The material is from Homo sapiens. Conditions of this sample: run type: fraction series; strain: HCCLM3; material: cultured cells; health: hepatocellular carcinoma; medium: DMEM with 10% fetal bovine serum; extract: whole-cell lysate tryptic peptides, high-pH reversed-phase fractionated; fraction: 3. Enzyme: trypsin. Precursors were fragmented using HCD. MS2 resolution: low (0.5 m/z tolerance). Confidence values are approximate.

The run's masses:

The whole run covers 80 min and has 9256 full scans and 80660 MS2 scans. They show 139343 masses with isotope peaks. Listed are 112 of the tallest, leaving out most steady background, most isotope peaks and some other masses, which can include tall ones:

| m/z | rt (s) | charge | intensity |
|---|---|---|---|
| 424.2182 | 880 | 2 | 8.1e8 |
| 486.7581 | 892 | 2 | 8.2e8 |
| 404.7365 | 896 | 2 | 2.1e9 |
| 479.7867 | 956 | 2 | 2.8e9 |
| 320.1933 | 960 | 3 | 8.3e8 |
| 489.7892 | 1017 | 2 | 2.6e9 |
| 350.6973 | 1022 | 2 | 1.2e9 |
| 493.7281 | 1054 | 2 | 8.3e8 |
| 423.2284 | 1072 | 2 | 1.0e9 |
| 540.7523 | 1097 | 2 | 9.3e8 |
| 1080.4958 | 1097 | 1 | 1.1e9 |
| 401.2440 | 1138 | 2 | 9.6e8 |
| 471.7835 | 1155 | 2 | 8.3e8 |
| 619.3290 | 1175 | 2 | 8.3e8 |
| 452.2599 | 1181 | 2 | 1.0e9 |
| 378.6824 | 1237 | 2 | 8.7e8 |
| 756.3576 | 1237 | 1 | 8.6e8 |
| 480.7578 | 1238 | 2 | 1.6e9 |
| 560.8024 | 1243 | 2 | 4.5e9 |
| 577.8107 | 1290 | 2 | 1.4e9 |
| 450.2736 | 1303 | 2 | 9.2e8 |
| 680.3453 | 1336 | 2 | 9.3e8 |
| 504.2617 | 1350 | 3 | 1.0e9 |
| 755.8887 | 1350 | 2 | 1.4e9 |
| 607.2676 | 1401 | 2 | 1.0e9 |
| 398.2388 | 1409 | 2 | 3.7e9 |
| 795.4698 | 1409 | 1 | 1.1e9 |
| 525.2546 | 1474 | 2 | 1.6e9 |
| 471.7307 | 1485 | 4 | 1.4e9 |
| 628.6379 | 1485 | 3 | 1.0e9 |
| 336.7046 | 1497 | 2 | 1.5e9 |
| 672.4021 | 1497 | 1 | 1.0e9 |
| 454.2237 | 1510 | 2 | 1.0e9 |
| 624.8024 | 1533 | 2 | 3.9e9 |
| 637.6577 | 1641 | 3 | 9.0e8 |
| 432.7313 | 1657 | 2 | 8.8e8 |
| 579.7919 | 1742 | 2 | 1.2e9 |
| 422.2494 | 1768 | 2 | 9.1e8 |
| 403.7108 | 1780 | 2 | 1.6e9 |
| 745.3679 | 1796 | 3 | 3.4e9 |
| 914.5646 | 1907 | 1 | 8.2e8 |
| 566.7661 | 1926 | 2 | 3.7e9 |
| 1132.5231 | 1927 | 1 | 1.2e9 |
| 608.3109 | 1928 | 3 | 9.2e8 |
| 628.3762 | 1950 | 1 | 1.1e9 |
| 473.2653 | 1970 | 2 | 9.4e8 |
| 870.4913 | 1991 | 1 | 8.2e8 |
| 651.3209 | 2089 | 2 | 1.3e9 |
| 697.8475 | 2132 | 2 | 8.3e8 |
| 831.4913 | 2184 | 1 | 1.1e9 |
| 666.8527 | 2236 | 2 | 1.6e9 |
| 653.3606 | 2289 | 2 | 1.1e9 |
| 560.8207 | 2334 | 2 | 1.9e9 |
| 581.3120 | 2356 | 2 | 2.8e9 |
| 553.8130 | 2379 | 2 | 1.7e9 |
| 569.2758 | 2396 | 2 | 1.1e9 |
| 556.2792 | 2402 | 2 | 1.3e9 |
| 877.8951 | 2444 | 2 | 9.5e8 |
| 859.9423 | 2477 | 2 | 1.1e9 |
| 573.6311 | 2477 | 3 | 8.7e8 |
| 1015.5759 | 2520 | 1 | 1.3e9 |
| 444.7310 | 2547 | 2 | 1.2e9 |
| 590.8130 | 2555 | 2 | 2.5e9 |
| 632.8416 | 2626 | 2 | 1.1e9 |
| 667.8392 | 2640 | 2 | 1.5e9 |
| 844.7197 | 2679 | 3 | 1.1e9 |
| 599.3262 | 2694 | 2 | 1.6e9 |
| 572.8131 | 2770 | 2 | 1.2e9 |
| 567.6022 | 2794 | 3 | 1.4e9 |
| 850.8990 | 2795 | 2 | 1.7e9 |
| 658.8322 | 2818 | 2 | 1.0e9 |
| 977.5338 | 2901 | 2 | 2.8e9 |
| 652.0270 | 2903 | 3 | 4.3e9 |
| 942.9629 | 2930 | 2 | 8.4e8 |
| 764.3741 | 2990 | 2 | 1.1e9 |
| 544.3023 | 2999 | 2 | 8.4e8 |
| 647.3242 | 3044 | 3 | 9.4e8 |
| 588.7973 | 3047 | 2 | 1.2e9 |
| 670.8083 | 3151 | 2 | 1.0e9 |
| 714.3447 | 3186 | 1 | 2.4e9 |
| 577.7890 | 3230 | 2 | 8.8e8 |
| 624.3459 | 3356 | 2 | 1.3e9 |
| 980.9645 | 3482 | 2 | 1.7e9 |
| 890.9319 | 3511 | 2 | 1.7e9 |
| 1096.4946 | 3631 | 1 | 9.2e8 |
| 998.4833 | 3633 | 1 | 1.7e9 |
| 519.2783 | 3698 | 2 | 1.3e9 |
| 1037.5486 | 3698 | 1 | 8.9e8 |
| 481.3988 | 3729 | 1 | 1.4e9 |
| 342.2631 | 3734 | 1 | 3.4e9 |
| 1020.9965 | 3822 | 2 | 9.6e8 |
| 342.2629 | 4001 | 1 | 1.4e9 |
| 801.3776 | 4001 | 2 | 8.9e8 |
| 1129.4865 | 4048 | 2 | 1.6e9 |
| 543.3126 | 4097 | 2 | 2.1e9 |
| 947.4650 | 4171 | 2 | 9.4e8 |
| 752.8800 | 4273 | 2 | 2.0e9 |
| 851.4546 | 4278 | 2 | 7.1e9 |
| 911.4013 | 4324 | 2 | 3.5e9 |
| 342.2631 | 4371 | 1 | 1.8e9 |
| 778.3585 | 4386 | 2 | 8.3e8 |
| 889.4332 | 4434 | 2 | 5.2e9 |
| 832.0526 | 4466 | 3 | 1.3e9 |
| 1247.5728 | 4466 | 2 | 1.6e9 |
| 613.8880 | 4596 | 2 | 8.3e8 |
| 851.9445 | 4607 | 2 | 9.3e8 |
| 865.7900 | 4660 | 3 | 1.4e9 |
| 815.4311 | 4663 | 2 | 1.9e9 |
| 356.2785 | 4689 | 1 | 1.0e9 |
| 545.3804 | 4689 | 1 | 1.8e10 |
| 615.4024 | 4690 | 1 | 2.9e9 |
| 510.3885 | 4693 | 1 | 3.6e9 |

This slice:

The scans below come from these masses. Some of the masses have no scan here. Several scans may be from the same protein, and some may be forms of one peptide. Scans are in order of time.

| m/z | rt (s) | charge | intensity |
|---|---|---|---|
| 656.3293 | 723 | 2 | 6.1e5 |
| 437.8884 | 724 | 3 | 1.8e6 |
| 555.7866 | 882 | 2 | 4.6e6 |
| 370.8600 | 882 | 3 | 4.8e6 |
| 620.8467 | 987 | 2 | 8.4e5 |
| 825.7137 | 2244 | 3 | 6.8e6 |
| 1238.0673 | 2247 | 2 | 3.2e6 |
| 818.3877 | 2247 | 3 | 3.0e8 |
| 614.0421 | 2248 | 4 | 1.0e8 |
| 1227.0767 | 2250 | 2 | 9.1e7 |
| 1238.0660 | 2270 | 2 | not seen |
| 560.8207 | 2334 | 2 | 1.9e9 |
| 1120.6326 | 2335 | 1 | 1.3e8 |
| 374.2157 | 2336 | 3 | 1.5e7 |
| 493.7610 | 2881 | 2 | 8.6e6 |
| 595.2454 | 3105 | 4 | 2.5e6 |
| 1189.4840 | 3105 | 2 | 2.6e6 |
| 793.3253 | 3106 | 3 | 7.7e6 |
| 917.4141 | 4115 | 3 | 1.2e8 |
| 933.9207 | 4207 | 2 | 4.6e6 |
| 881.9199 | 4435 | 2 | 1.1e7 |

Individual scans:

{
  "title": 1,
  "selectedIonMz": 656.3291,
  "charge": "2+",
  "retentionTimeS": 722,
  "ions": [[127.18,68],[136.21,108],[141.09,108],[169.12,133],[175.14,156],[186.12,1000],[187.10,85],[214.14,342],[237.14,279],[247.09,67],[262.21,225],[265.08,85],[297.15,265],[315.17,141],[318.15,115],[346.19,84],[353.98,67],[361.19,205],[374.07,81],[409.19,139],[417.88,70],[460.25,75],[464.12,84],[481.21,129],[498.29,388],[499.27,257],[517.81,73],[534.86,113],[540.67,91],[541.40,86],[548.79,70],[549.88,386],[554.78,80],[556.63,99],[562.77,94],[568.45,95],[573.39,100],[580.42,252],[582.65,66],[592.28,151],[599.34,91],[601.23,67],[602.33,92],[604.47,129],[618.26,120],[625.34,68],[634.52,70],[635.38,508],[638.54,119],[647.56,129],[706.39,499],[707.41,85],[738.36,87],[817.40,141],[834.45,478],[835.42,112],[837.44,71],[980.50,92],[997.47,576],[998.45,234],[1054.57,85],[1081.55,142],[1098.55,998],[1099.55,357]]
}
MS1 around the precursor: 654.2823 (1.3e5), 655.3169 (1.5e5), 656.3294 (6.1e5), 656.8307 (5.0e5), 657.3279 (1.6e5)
Assignment: NVTYQAHHVSR (confident)
Annotation:
175.14 y_1
262.21 y_2
361.19 y_3
498.29 y_4
635.38 y_5
318.15 y_5++
706.39 y_6
353.98 y_6++
834.45 y_7
417.88 y_7++
997.47 y_8
1098.55 y_9
549.88 y_9++
599.34 y_10++
214.14 b_2
315.17 b_3
817.40 y_7-NH3
980.50 y_8-NH3
1081.55 y_9-NH3
297.15 b_3-H2O
460.25 b_4-H2O
186.12 a_2
647.56 precursor-H2O++
136.21 imm(Y)
707.41 y_6 M+1
835.42 y_7 M+1
998.45 y_8 M+1
1099.55 y_9 M+1

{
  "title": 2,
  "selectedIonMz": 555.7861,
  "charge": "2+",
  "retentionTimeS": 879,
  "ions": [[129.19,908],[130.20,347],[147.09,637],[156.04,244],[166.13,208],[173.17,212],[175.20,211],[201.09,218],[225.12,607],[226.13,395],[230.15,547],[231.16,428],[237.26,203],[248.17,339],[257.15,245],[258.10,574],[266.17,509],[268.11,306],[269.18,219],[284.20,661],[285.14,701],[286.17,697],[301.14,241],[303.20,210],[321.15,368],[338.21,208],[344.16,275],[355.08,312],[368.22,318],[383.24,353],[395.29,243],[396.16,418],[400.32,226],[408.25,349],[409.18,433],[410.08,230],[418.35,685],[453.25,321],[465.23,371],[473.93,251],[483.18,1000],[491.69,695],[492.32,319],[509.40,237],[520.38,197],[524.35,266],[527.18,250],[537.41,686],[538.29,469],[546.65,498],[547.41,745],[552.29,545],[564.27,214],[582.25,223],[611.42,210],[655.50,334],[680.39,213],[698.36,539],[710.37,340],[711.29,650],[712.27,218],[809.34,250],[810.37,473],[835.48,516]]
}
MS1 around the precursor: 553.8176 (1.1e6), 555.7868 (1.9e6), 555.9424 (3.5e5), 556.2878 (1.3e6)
Assignment: QFHSVEVHK (confident)
Annotation:
147.09 y_1
284.20 y_2
383.24 y_3
611.42 y_5
698.36 y_6
835.48 y_7
418.35 y_7++
129.19 y_1-H2O
266.17 y_2-H2O
680.39 y_6-H2O
258.10 b_2-H2O
395.29 b_3-H2O
396.16 b_3-NH3
582.25 b_5-NH3
809.34 b_7-H2O
248.17 a_2
546.65 precursor-H2O++

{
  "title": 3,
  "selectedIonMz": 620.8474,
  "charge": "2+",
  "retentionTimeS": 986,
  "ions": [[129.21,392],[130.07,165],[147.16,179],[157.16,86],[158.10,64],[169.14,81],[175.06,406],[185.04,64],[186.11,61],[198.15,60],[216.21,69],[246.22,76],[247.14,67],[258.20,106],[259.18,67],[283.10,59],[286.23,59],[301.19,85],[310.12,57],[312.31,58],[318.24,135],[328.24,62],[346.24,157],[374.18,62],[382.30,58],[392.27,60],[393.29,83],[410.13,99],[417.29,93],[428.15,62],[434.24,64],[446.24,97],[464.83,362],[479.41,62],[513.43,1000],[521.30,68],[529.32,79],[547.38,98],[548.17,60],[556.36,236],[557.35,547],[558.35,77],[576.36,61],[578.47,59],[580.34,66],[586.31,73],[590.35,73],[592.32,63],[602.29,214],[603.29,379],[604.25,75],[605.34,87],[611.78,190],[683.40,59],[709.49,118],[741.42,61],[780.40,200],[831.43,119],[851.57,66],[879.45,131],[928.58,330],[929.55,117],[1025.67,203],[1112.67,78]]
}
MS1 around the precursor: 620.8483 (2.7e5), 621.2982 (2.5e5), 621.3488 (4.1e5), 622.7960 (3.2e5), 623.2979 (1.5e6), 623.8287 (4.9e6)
Assignment: KSPPGQVTEAVK (confident)
Annotation:
147.16 y_1
246.22 y_2
446.24 y_4
547.38 y_5
831.43 y_8
928.58 y_9
464.83 y_9++
1025.67 y_10
513.43 y_10++
1112.67 y_11
216.21 b_2
410.13 b_4
129.21 y_1-H2O
529.32 y_5-H2O
198.15 b_2-H2O
392.27 b_4-H2O
393.29 b_4-NH3
578.47 b_6-NH3
382.30 a_4
611.78 precursor-H2O++
929.55 y_9 M+1

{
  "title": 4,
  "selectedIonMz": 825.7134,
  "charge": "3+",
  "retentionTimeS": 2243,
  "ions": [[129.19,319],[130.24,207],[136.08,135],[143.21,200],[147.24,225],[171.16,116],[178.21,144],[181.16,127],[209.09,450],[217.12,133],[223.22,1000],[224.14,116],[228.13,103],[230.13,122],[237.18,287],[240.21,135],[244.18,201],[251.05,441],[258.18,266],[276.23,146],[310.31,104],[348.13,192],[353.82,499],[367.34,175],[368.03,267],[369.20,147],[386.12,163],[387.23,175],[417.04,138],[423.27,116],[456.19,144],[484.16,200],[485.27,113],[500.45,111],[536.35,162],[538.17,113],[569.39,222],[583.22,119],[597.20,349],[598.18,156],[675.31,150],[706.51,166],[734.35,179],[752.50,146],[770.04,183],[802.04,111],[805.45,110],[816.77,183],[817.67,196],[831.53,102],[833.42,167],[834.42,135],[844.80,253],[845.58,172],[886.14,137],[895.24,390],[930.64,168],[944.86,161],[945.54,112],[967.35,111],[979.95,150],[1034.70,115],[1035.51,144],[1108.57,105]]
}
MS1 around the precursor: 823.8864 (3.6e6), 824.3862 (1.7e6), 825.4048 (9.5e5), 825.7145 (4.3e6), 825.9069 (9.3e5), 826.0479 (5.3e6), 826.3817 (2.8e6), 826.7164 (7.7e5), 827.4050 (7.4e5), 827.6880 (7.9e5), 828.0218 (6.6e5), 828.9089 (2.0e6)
Assignment: HIDC[+57.0215]AHVYQNENEVGVAIQEK + a sodium ion in place of a proton (+21.982 Da) (site open) (fairly confident)
Annotation:
147.24 y_1
276.23 y_2
251.05 b_2
597.20 b_5
734.35 b_6
833.42 b_7
752.50 b_12++
816.77 b_13++
895.24 b_15++
944.86 b_16++
979.95 b_17++
129.19 y_1-H2O
258.18 y_2-H2O
386.12 y_3-H2O
387.23 y_3-NH3
348.13 b_3-H2O
223.22 a_2
136.08 imm(Y)
598.18 b_5 M+1

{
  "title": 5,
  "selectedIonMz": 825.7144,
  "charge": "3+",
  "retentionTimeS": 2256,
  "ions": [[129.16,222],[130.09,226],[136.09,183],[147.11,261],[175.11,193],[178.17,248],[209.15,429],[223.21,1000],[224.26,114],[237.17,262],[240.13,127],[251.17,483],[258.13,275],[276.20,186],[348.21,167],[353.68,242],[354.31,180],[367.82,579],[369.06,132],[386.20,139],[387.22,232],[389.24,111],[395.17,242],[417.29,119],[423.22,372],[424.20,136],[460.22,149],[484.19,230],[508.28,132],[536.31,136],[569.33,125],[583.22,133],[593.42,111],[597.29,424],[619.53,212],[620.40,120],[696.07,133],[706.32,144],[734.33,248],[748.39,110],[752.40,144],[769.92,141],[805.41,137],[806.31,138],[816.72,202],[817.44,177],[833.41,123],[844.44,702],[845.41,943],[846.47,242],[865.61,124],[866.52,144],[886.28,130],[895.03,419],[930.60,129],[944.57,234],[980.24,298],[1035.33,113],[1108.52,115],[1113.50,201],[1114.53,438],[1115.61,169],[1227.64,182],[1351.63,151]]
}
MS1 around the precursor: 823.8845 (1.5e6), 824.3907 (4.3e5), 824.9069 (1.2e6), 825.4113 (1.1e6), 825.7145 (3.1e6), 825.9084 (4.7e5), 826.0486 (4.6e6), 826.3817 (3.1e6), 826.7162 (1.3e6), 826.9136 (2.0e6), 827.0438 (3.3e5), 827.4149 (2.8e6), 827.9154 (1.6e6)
Same precursor as scan 4 and at about the same time. A modification may sit on another residue here, which would move the fragments between the two sites. Shared peaks include scan 4's b_6, b_7, b_13++, b_15++, b_16++, b_17++, y_1 and y_2.
Assignment: HIDC[+57.0215]AHVYQNENEVGVAIQEK, carrying a sodium ion in place of a proton (+21.982 Da) at an undetermined site (fairly confident)
Annotation:
147.11 y_1
276.20 y_2
1108.52 y_10
619.53 y_11++
1351.63 y_12
251.17 b_2
597.29 b_5
734.33 b_6
367.82 b_6++
833.41 b_7
417.29 b_7++
816.72 b_13++
866.52 b_14++
895.03 b_15++
944.57 b_16++
980.24 b_17++
129.16 y_1-H2O
258.13 y_2-H2O
386.20 y_3-H2O
387.22 y_3-NH3
348.21 b_3-H2O
508.28 b_4-H2O
223.21 a_2
706.32 a_6
805.41 a_7
136.09 imm(Y)

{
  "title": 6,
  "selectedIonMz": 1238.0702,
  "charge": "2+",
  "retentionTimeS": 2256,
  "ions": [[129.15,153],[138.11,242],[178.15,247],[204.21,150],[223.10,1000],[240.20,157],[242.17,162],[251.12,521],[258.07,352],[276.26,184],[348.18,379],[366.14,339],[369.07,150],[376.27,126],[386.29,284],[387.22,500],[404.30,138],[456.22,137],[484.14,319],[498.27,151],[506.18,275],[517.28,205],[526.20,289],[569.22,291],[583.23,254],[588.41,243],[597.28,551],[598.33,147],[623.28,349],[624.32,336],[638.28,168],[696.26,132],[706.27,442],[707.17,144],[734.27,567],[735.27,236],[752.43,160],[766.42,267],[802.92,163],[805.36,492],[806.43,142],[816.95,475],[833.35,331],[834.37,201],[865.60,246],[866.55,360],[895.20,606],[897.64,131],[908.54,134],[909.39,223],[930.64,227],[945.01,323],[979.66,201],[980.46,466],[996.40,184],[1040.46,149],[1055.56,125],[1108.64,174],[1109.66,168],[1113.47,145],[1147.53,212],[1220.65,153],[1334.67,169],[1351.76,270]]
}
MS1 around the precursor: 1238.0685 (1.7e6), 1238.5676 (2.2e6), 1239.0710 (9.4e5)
The same neutral mass as scan 5, at another charge and at about the same time. Shared peaks include that scan's b_5, b_6, b_7, b_13++, b_14++, y_2, y_10 and y_12.
Assignment: HIDC[+57.0215]AHVYQNENEVGVAIQEK with a sodium ion in place of a proton (+21.982 Da); the site is not settled (fairly confident)
Annotation:
276.26 y_2
404.30 y_3
517.28 y_4
588.41 y_5
1108.64 y_10
1351.76 y_12
1055.56 y_18++
1113.47 y_19++
251.12 b_2
366.14 b_3
526.20 b_4
597.28 b_5
734.27 b_6
833.35 b_7
996.40 b_8
816.95 b_13++
866.55 b_14++
129.15 y_1-H2O
387.22 y_3-NH3
348.18 b_3-H2O
223.10 a_2
498.27 a_4
569.22 a_5
706.27 a_6
805.36 a_7
1220.65 y_11-NH3 or b_10-H2O
598.33 b_5 M+1
735.27 b_6 M+1
834.37 b_7 M+1

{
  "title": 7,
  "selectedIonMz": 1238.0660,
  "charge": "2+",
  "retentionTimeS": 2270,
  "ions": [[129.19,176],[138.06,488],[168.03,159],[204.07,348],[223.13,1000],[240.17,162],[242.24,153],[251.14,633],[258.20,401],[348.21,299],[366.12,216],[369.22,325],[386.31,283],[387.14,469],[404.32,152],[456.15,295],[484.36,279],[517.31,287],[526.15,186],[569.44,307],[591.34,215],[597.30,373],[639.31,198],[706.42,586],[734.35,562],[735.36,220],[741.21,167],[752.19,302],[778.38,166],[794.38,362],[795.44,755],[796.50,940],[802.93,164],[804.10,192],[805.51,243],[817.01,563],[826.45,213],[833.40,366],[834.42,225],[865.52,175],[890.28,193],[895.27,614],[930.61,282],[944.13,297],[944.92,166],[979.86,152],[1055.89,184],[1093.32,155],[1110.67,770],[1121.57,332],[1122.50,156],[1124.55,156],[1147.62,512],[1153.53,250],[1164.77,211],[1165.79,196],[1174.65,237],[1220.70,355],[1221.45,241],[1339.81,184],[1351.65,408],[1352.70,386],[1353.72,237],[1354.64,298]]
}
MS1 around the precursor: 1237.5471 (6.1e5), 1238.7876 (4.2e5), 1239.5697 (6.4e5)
Same neutral mass as scan 4, in a different charge state and at about the same time. Shared peaks include scan 4's b_2, b_5, b_6, b_7 and b_13++.
Assignment: HIDC[+57.0215]AHVYQNENEVGVAIQEK with a sodium ion in place of a proton (+21.982 Da); the site is not settled (fairly confident)
Annotation:
404.32 y_3
517.31 y_4
1351.65 y_12
251.14 b_2
366.12 b_3
526.15 b_4
597.30 b_5
734.35 b_6
833.40 b_7
1124.55 b_9
817.01 b_13++
129.19 y_1-H2O
258.20 y_2-H2O
386.31 y_3-H2O
826.45 y_8-NH3
348.21 b_3-H2O
223.13 a_2
735.36 b_6 M+1
834.42 b_7 M+1
1352.70 y_12 M+1

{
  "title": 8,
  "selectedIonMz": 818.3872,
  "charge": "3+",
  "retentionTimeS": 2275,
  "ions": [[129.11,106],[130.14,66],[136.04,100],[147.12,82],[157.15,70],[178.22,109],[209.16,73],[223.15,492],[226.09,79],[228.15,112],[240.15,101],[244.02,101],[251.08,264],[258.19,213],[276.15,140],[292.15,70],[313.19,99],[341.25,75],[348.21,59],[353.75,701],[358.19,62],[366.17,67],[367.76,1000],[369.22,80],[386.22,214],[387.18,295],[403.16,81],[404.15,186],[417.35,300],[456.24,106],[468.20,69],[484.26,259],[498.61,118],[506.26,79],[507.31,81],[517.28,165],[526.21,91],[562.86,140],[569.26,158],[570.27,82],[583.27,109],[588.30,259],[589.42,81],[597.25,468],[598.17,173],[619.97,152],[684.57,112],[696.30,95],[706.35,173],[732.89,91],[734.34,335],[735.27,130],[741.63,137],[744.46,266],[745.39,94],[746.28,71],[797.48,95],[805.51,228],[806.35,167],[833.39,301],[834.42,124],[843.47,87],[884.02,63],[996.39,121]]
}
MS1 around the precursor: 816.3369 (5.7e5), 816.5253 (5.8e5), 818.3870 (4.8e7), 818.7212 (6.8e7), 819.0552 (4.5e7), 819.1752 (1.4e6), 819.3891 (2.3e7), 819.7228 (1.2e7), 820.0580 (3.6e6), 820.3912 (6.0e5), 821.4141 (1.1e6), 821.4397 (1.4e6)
Compared with scan 7, the neutral mass is about 21.98 Da lighter. The peaks in common include scan 7's b_2, b_3, b_4, b_5, b_6, b_7, y_3 and y_4.
Assignment: HIDC[+57.0215]AHVYQNENEVGVAIQEK (confident)
Annotation:
147.12 y_1
276.15 y_2
404.15 y_3
517.28 y_4
588.30 y_5
744.46 y_7
843.47 y_8
251.08 b_2
366.17 b_3
526.21 b_4
597.25 b_5
734.34 b_6
367.76 b_6++
833.39 b_7
417.35 b_7++
996.39 b_8
498.61 b_8++
562.86 b_9++
684.57 b_11++
741.63 b_12++
884.02 b_15++
129.11 y_1-H2O
386.22 y_3-H2O
387.18 y_3-NH3
348.21 b_3-H2O
223.15 a_2
569.26 a_5
619.97 b_10++ or y_16+++
136.04 imm(Y)
589.42 y_5 M+1
598.17 b_5 M+1
735.27 b_6 M+1
745.39 y_7 M+1
834.42 b_7 M+1

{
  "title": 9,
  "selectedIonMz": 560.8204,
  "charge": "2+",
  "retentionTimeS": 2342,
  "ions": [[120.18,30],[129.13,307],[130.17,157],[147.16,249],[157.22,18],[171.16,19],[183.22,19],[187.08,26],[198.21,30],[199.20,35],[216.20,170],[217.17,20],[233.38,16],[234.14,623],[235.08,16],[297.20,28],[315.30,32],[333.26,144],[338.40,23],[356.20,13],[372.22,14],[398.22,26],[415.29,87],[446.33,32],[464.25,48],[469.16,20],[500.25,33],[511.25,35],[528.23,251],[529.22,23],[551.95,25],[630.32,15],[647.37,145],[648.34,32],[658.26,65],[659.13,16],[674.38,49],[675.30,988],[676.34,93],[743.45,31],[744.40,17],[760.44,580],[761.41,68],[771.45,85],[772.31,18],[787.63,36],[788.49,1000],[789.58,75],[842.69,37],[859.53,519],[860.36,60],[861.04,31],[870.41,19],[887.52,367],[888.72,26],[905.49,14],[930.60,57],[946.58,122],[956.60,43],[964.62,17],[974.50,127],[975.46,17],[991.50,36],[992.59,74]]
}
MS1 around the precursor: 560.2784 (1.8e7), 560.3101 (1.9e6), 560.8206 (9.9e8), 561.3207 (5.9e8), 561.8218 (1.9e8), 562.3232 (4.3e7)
Assignment: REELFIVSK (confident)
Annotation:
147.16 y_1
234.14 y_2
333.26 y_3
446.33 y_4
297.20 y_5++
415.29 b_3
528.23 b_4
675.30 b_5
788.49 b_6
887.52 b_7
974.50 b_8
216.20 y_2-H2O
315.30 y_3-H2O
398.22 b_3-NH3
511.25 b_4-NH3
658.26 b_5-NH3
771.45 b_6-NH3
956.60 b_8-H2O
647.37 a_5
760.44 a_6
859.53 a_7
129.13 a_1 or y_1-H2O
946.58 y_8-H2O or a_8
551.95 precursor-H2O++
120.18 imm(F)
529.22 b_4 M+1
659.13 b_5-NH3 M+1
676.34 b_5 M+1
772.31 b_6-NH3 M+1
789.58 b_6 M+1
888.72 b_7 M+1
975.46 b_8 M+1

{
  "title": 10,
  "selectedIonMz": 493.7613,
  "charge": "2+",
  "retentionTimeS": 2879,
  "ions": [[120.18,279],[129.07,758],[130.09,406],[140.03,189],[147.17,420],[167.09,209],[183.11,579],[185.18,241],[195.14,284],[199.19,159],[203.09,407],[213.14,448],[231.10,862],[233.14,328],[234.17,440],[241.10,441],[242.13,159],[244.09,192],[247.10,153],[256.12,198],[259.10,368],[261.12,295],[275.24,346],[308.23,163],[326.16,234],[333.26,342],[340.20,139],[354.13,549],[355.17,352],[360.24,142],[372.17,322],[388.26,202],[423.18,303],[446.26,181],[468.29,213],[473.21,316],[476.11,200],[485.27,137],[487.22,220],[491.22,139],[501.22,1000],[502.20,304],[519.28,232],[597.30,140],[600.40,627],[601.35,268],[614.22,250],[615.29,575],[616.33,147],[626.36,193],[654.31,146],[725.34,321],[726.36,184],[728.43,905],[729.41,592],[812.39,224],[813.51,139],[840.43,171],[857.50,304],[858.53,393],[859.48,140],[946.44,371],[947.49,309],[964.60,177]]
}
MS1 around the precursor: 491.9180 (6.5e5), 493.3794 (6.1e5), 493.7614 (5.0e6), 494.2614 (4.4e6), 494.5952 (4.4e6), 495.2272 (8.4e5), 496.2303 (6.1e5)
Assignment: unassigned

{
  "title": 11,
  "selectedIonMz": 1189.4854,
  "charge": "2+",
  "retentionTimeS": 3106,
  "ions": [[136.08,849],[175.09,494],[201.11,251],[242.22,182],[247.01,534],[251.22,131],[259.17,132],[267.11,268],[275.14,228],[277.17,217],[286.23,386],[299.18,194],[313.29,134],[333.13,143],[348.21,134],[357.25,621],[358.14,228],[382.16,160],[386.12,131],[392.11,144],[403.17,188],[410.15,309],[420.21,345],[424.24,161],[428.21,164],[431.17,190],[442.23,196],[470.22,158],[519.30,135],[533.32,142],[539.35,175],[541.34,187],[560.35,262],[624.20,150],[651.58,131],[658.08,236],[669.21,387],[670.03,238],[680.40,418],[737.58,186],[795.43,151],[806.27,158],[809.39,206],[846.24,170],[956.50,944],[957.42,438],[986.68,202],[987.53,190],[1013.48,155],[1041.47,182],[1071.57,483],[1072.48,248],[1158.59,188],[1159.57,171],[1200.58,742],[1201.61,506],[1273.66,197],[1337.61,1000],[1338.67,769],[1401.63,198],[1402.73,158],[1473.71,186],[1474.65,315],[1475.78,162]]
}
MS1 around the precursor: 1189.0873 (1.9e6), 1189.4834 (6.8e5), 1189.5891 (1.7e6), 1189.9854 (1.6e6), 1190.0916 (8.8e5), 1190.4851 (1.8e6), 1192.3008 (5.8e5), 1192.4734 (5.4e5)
Assignment: MDYYDSEHHEDFEFISGTR (confident)
Annotation:
175.09 y_1
333.13 y_3
420.21 y_4
533.32 y_5
680.40 y_6
809.39 y_7
956.50 y_8
1071.57 y_9
1200.58 y_10
1337.61 y_11
669.21 y_11++
1474.65 y_12
247.01 b_2
410.15 b_3
1041.47 b_8
259.17 y_2-NH3
403.17 y_4-NH3
392.11 b_3-H2O
382.16 a_3
136.08 imm(Y)
957.42 y_8 M+1
1072.48 y_9 M+1
1201.61 y_10 M+1
1338.67 y_11 M+1
1475.78 y_12 M+1

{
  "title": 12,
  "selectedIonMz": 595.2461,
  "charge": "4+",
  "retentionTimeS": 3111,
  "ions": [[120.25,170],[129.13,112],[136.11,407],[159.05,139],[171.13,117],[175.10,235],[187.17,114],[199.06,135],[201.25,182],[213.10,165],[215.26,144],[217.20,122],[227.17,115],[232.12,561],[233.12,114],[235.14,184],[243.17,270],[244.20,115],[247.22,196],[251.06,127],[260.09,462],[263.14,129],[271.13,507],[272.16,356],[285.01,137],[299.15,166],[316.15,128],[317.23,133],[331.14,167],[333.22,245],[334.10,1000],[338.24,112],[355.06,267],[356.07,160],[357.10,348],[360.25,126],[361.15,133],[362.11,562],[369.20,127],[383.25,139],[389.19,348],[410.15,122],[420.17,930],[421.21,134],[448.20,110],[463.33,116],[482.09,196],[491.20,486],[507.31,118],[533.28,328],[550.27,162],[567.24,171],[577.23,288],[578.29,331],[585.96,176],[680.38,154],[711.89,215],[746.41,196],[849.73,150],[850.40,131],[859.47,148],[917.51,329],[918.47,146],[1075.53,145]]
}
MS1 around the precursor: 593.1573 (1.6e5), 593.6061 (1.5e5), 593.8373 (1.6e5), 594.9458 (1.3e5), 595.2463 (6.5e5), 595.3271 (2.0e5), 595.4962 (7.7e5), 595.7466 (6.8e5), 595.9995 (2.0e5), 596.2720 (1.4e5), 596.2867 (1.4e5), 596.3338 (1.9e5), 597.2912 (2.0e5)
The same neutral mass as scan 11, at another charge and at about the same time. Recurring here: scan 11's b_3, y_1, y_3, y_4, y_5 and y_6.
Assignment: MDYYDSEHHEDFEFISGTR (fairly confident)
Annotation:
175.10 y_1
333.22 y_3
420.17 y_4
533.28 y_5
680.38 y_6
410.15 b_3
711.89 b_11++
849.73 b_13++
316.15 y_3-NH3
136.11 imm(Y)
421.21 y_4 M+1

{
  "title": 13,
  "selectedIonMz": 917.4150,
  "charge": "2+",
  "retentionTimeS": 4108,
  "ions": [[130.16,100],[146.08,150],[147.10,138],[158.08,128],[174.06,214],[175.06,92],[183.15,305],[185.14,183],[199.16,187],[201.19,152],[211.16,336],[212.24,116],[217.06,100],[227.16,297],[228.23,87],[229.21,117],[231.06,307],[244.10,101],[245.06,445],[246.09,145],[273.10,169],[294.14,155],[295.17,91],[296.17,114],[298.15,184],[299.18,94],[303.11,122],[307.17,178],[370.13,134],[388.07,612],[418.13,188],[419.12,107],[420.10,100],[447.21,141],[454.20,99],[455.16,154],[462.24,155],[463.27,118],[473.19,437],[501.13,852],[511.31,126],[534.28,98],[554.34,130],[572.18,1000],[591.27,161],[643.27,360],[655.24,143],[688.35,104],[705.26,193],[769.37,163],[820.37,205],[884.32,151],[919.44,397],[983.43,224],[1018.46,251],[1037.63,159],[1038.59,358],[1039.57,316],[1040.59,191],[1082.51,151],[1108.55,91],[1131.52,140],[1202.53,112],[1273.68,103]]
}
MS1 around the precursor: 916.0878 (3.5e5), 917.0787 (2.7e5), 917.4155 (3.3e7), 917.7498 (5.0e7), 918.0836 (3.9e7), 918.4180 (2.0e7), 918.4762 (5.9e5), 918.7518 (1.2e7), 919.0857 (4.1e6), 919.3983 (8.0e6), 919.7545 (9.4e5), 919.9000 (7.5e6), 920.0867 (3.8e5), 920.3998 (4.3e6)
Assignment: no confident match

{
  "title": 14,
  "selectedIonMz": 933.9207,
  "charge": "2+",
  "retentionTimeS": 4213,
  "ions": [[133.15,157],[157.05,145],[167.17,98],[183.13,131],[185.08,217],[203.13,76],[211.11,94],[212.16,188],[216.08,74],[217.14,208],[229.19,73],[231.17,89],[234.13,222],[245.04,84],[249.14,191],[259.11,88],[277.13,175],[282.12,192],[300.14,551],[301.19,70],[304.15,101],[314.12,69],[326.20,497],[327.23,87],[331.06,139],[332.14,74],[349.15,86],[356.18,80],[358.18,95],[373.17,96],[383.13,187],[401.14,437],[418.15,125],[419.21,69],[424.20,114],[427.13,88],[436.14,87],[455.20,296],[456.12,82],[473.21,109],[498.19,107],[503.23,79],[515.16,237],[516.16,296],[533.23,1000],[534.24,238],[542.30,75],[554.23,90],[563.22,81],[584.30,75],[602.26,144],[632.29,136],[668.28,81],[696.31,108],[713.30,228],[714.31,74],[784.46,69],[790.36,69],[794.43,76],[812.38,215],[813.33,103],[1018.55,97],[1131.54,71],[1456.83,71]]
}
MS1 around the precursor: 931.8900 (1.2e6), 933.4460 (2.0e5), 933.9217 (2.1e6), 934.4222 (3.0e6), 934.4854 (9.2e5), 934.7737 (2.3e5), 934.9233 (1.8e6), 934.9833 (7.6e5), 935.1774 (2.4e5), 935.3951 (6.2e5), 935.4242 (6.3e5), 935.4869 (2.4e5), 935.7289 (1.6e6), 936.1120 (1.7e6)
Assignment: EFFPLDESGNVVPSDTN (confident)
Annotation:
133.15 y_1
234.13 y_2
349.15 y_3
436.14 y_4
533.23 y_5
632.29 y_6
277.13 b_2
424.20 b_3
216.08 y_2-H2O
217.14 y_2-NH3
331.06 y_3-H2O
418.15 y_4-H2O
515.16 y_5-H2O
516.16 y_5-NH3
713.30 y_7-H2O
259.11 b_2-H2O
503.23 b_4-H2O
249.14 a_2
534.24 y_5 M+1

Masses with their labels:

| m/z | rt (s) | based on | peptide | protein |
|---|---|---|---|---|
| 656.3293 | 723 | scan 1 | NVTYQAHHVSR | PAPSS1 |
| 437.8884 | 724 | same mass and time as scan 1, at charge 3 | NVTYQAHHVSR | PAPSS1 |
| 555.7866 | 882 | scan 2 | QFHSVEVHK | GRAMD1A |
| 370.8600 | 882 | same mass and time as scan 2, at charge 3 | QFHSVEVHK | GRAMD1A |
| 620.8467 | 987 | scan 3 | KSPPGQVTEAVK | AKR1B1 |
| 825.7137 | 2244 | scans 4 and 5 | HIDC[+57.0215]AHVYQNENEVGVAIQEK plus a sodium ion in place of a proton (+21.982 Da), site not determined | AKR1B1 |
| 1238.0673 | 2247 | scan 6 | HIDC[+57.0215]AHVYQNENEVGVAIQEK plus a sodium ion in place of a proton (+21.982 Da), site not determined | AKR1B1 |
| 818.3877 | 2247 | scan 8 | HIDC[+57.0215]AHVYQNENEVGVAIQEK | AKR1B1 |
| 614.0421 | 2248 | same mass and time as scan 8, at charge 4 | HIDC[+57.0215]AHVYQNENEVGVAIQEK | AKR1B1 |
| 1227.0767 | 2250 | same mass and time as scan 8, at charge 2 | HIDC[+57.0215]AHVYQNENEVGVAIQEK | AKR1B1 |
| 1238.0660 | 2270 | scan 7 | HIDC[+57.0215]AHVYQNENEVGVAIQEK, carrying a sodium ion in place of a proton (+21.982 Da) at an undetermined site | AKR1B1 |
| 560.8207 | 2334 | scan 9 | REELFIVSK | AKR1B1 |
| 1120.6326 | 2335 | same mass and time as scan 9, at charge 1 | REELFIVSK | AKR1B1 |
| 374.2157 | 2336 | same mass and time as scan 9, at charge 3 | REELFIVSK | AKR1B1 |
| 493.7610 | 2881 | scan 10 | unassigned | - |
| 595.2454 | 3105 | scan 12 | MDYYDSEHHEDFEFISGTR | PAPSS1 |
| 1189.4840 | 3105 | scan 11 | MDYYDSEHHEDFEFISGTR | PAPSS1 |
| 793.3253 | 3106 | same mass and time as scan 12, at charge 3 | MDYYDSEHHEDFEFISGTR | PAPSS1 |
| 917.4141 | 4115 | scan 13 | unassigned | - |
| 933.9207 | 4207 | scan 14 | EFFPLDESGNVVPSDTN | AKR1B1 |
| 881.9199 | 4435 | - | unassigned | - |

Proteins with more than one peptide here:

- Scans 1, 11 and 12: 2 peptides of Bifunctional 3'-phosphoadenosine 5'-phosphosulfate synthase 1 (PAPSS1, O43252). These scans cover residues 27-37 and 572-590 of its 624 residues.
- Scans 3, 4, 5, 6, 7, 8, 9 and 14: 4 peptides of Aldo-keto reductase family 1 member B1 (AKR1B1, P15121). These scans cover residues 22-33, 42-62, 70-78 and 121-137 of its 316 residues.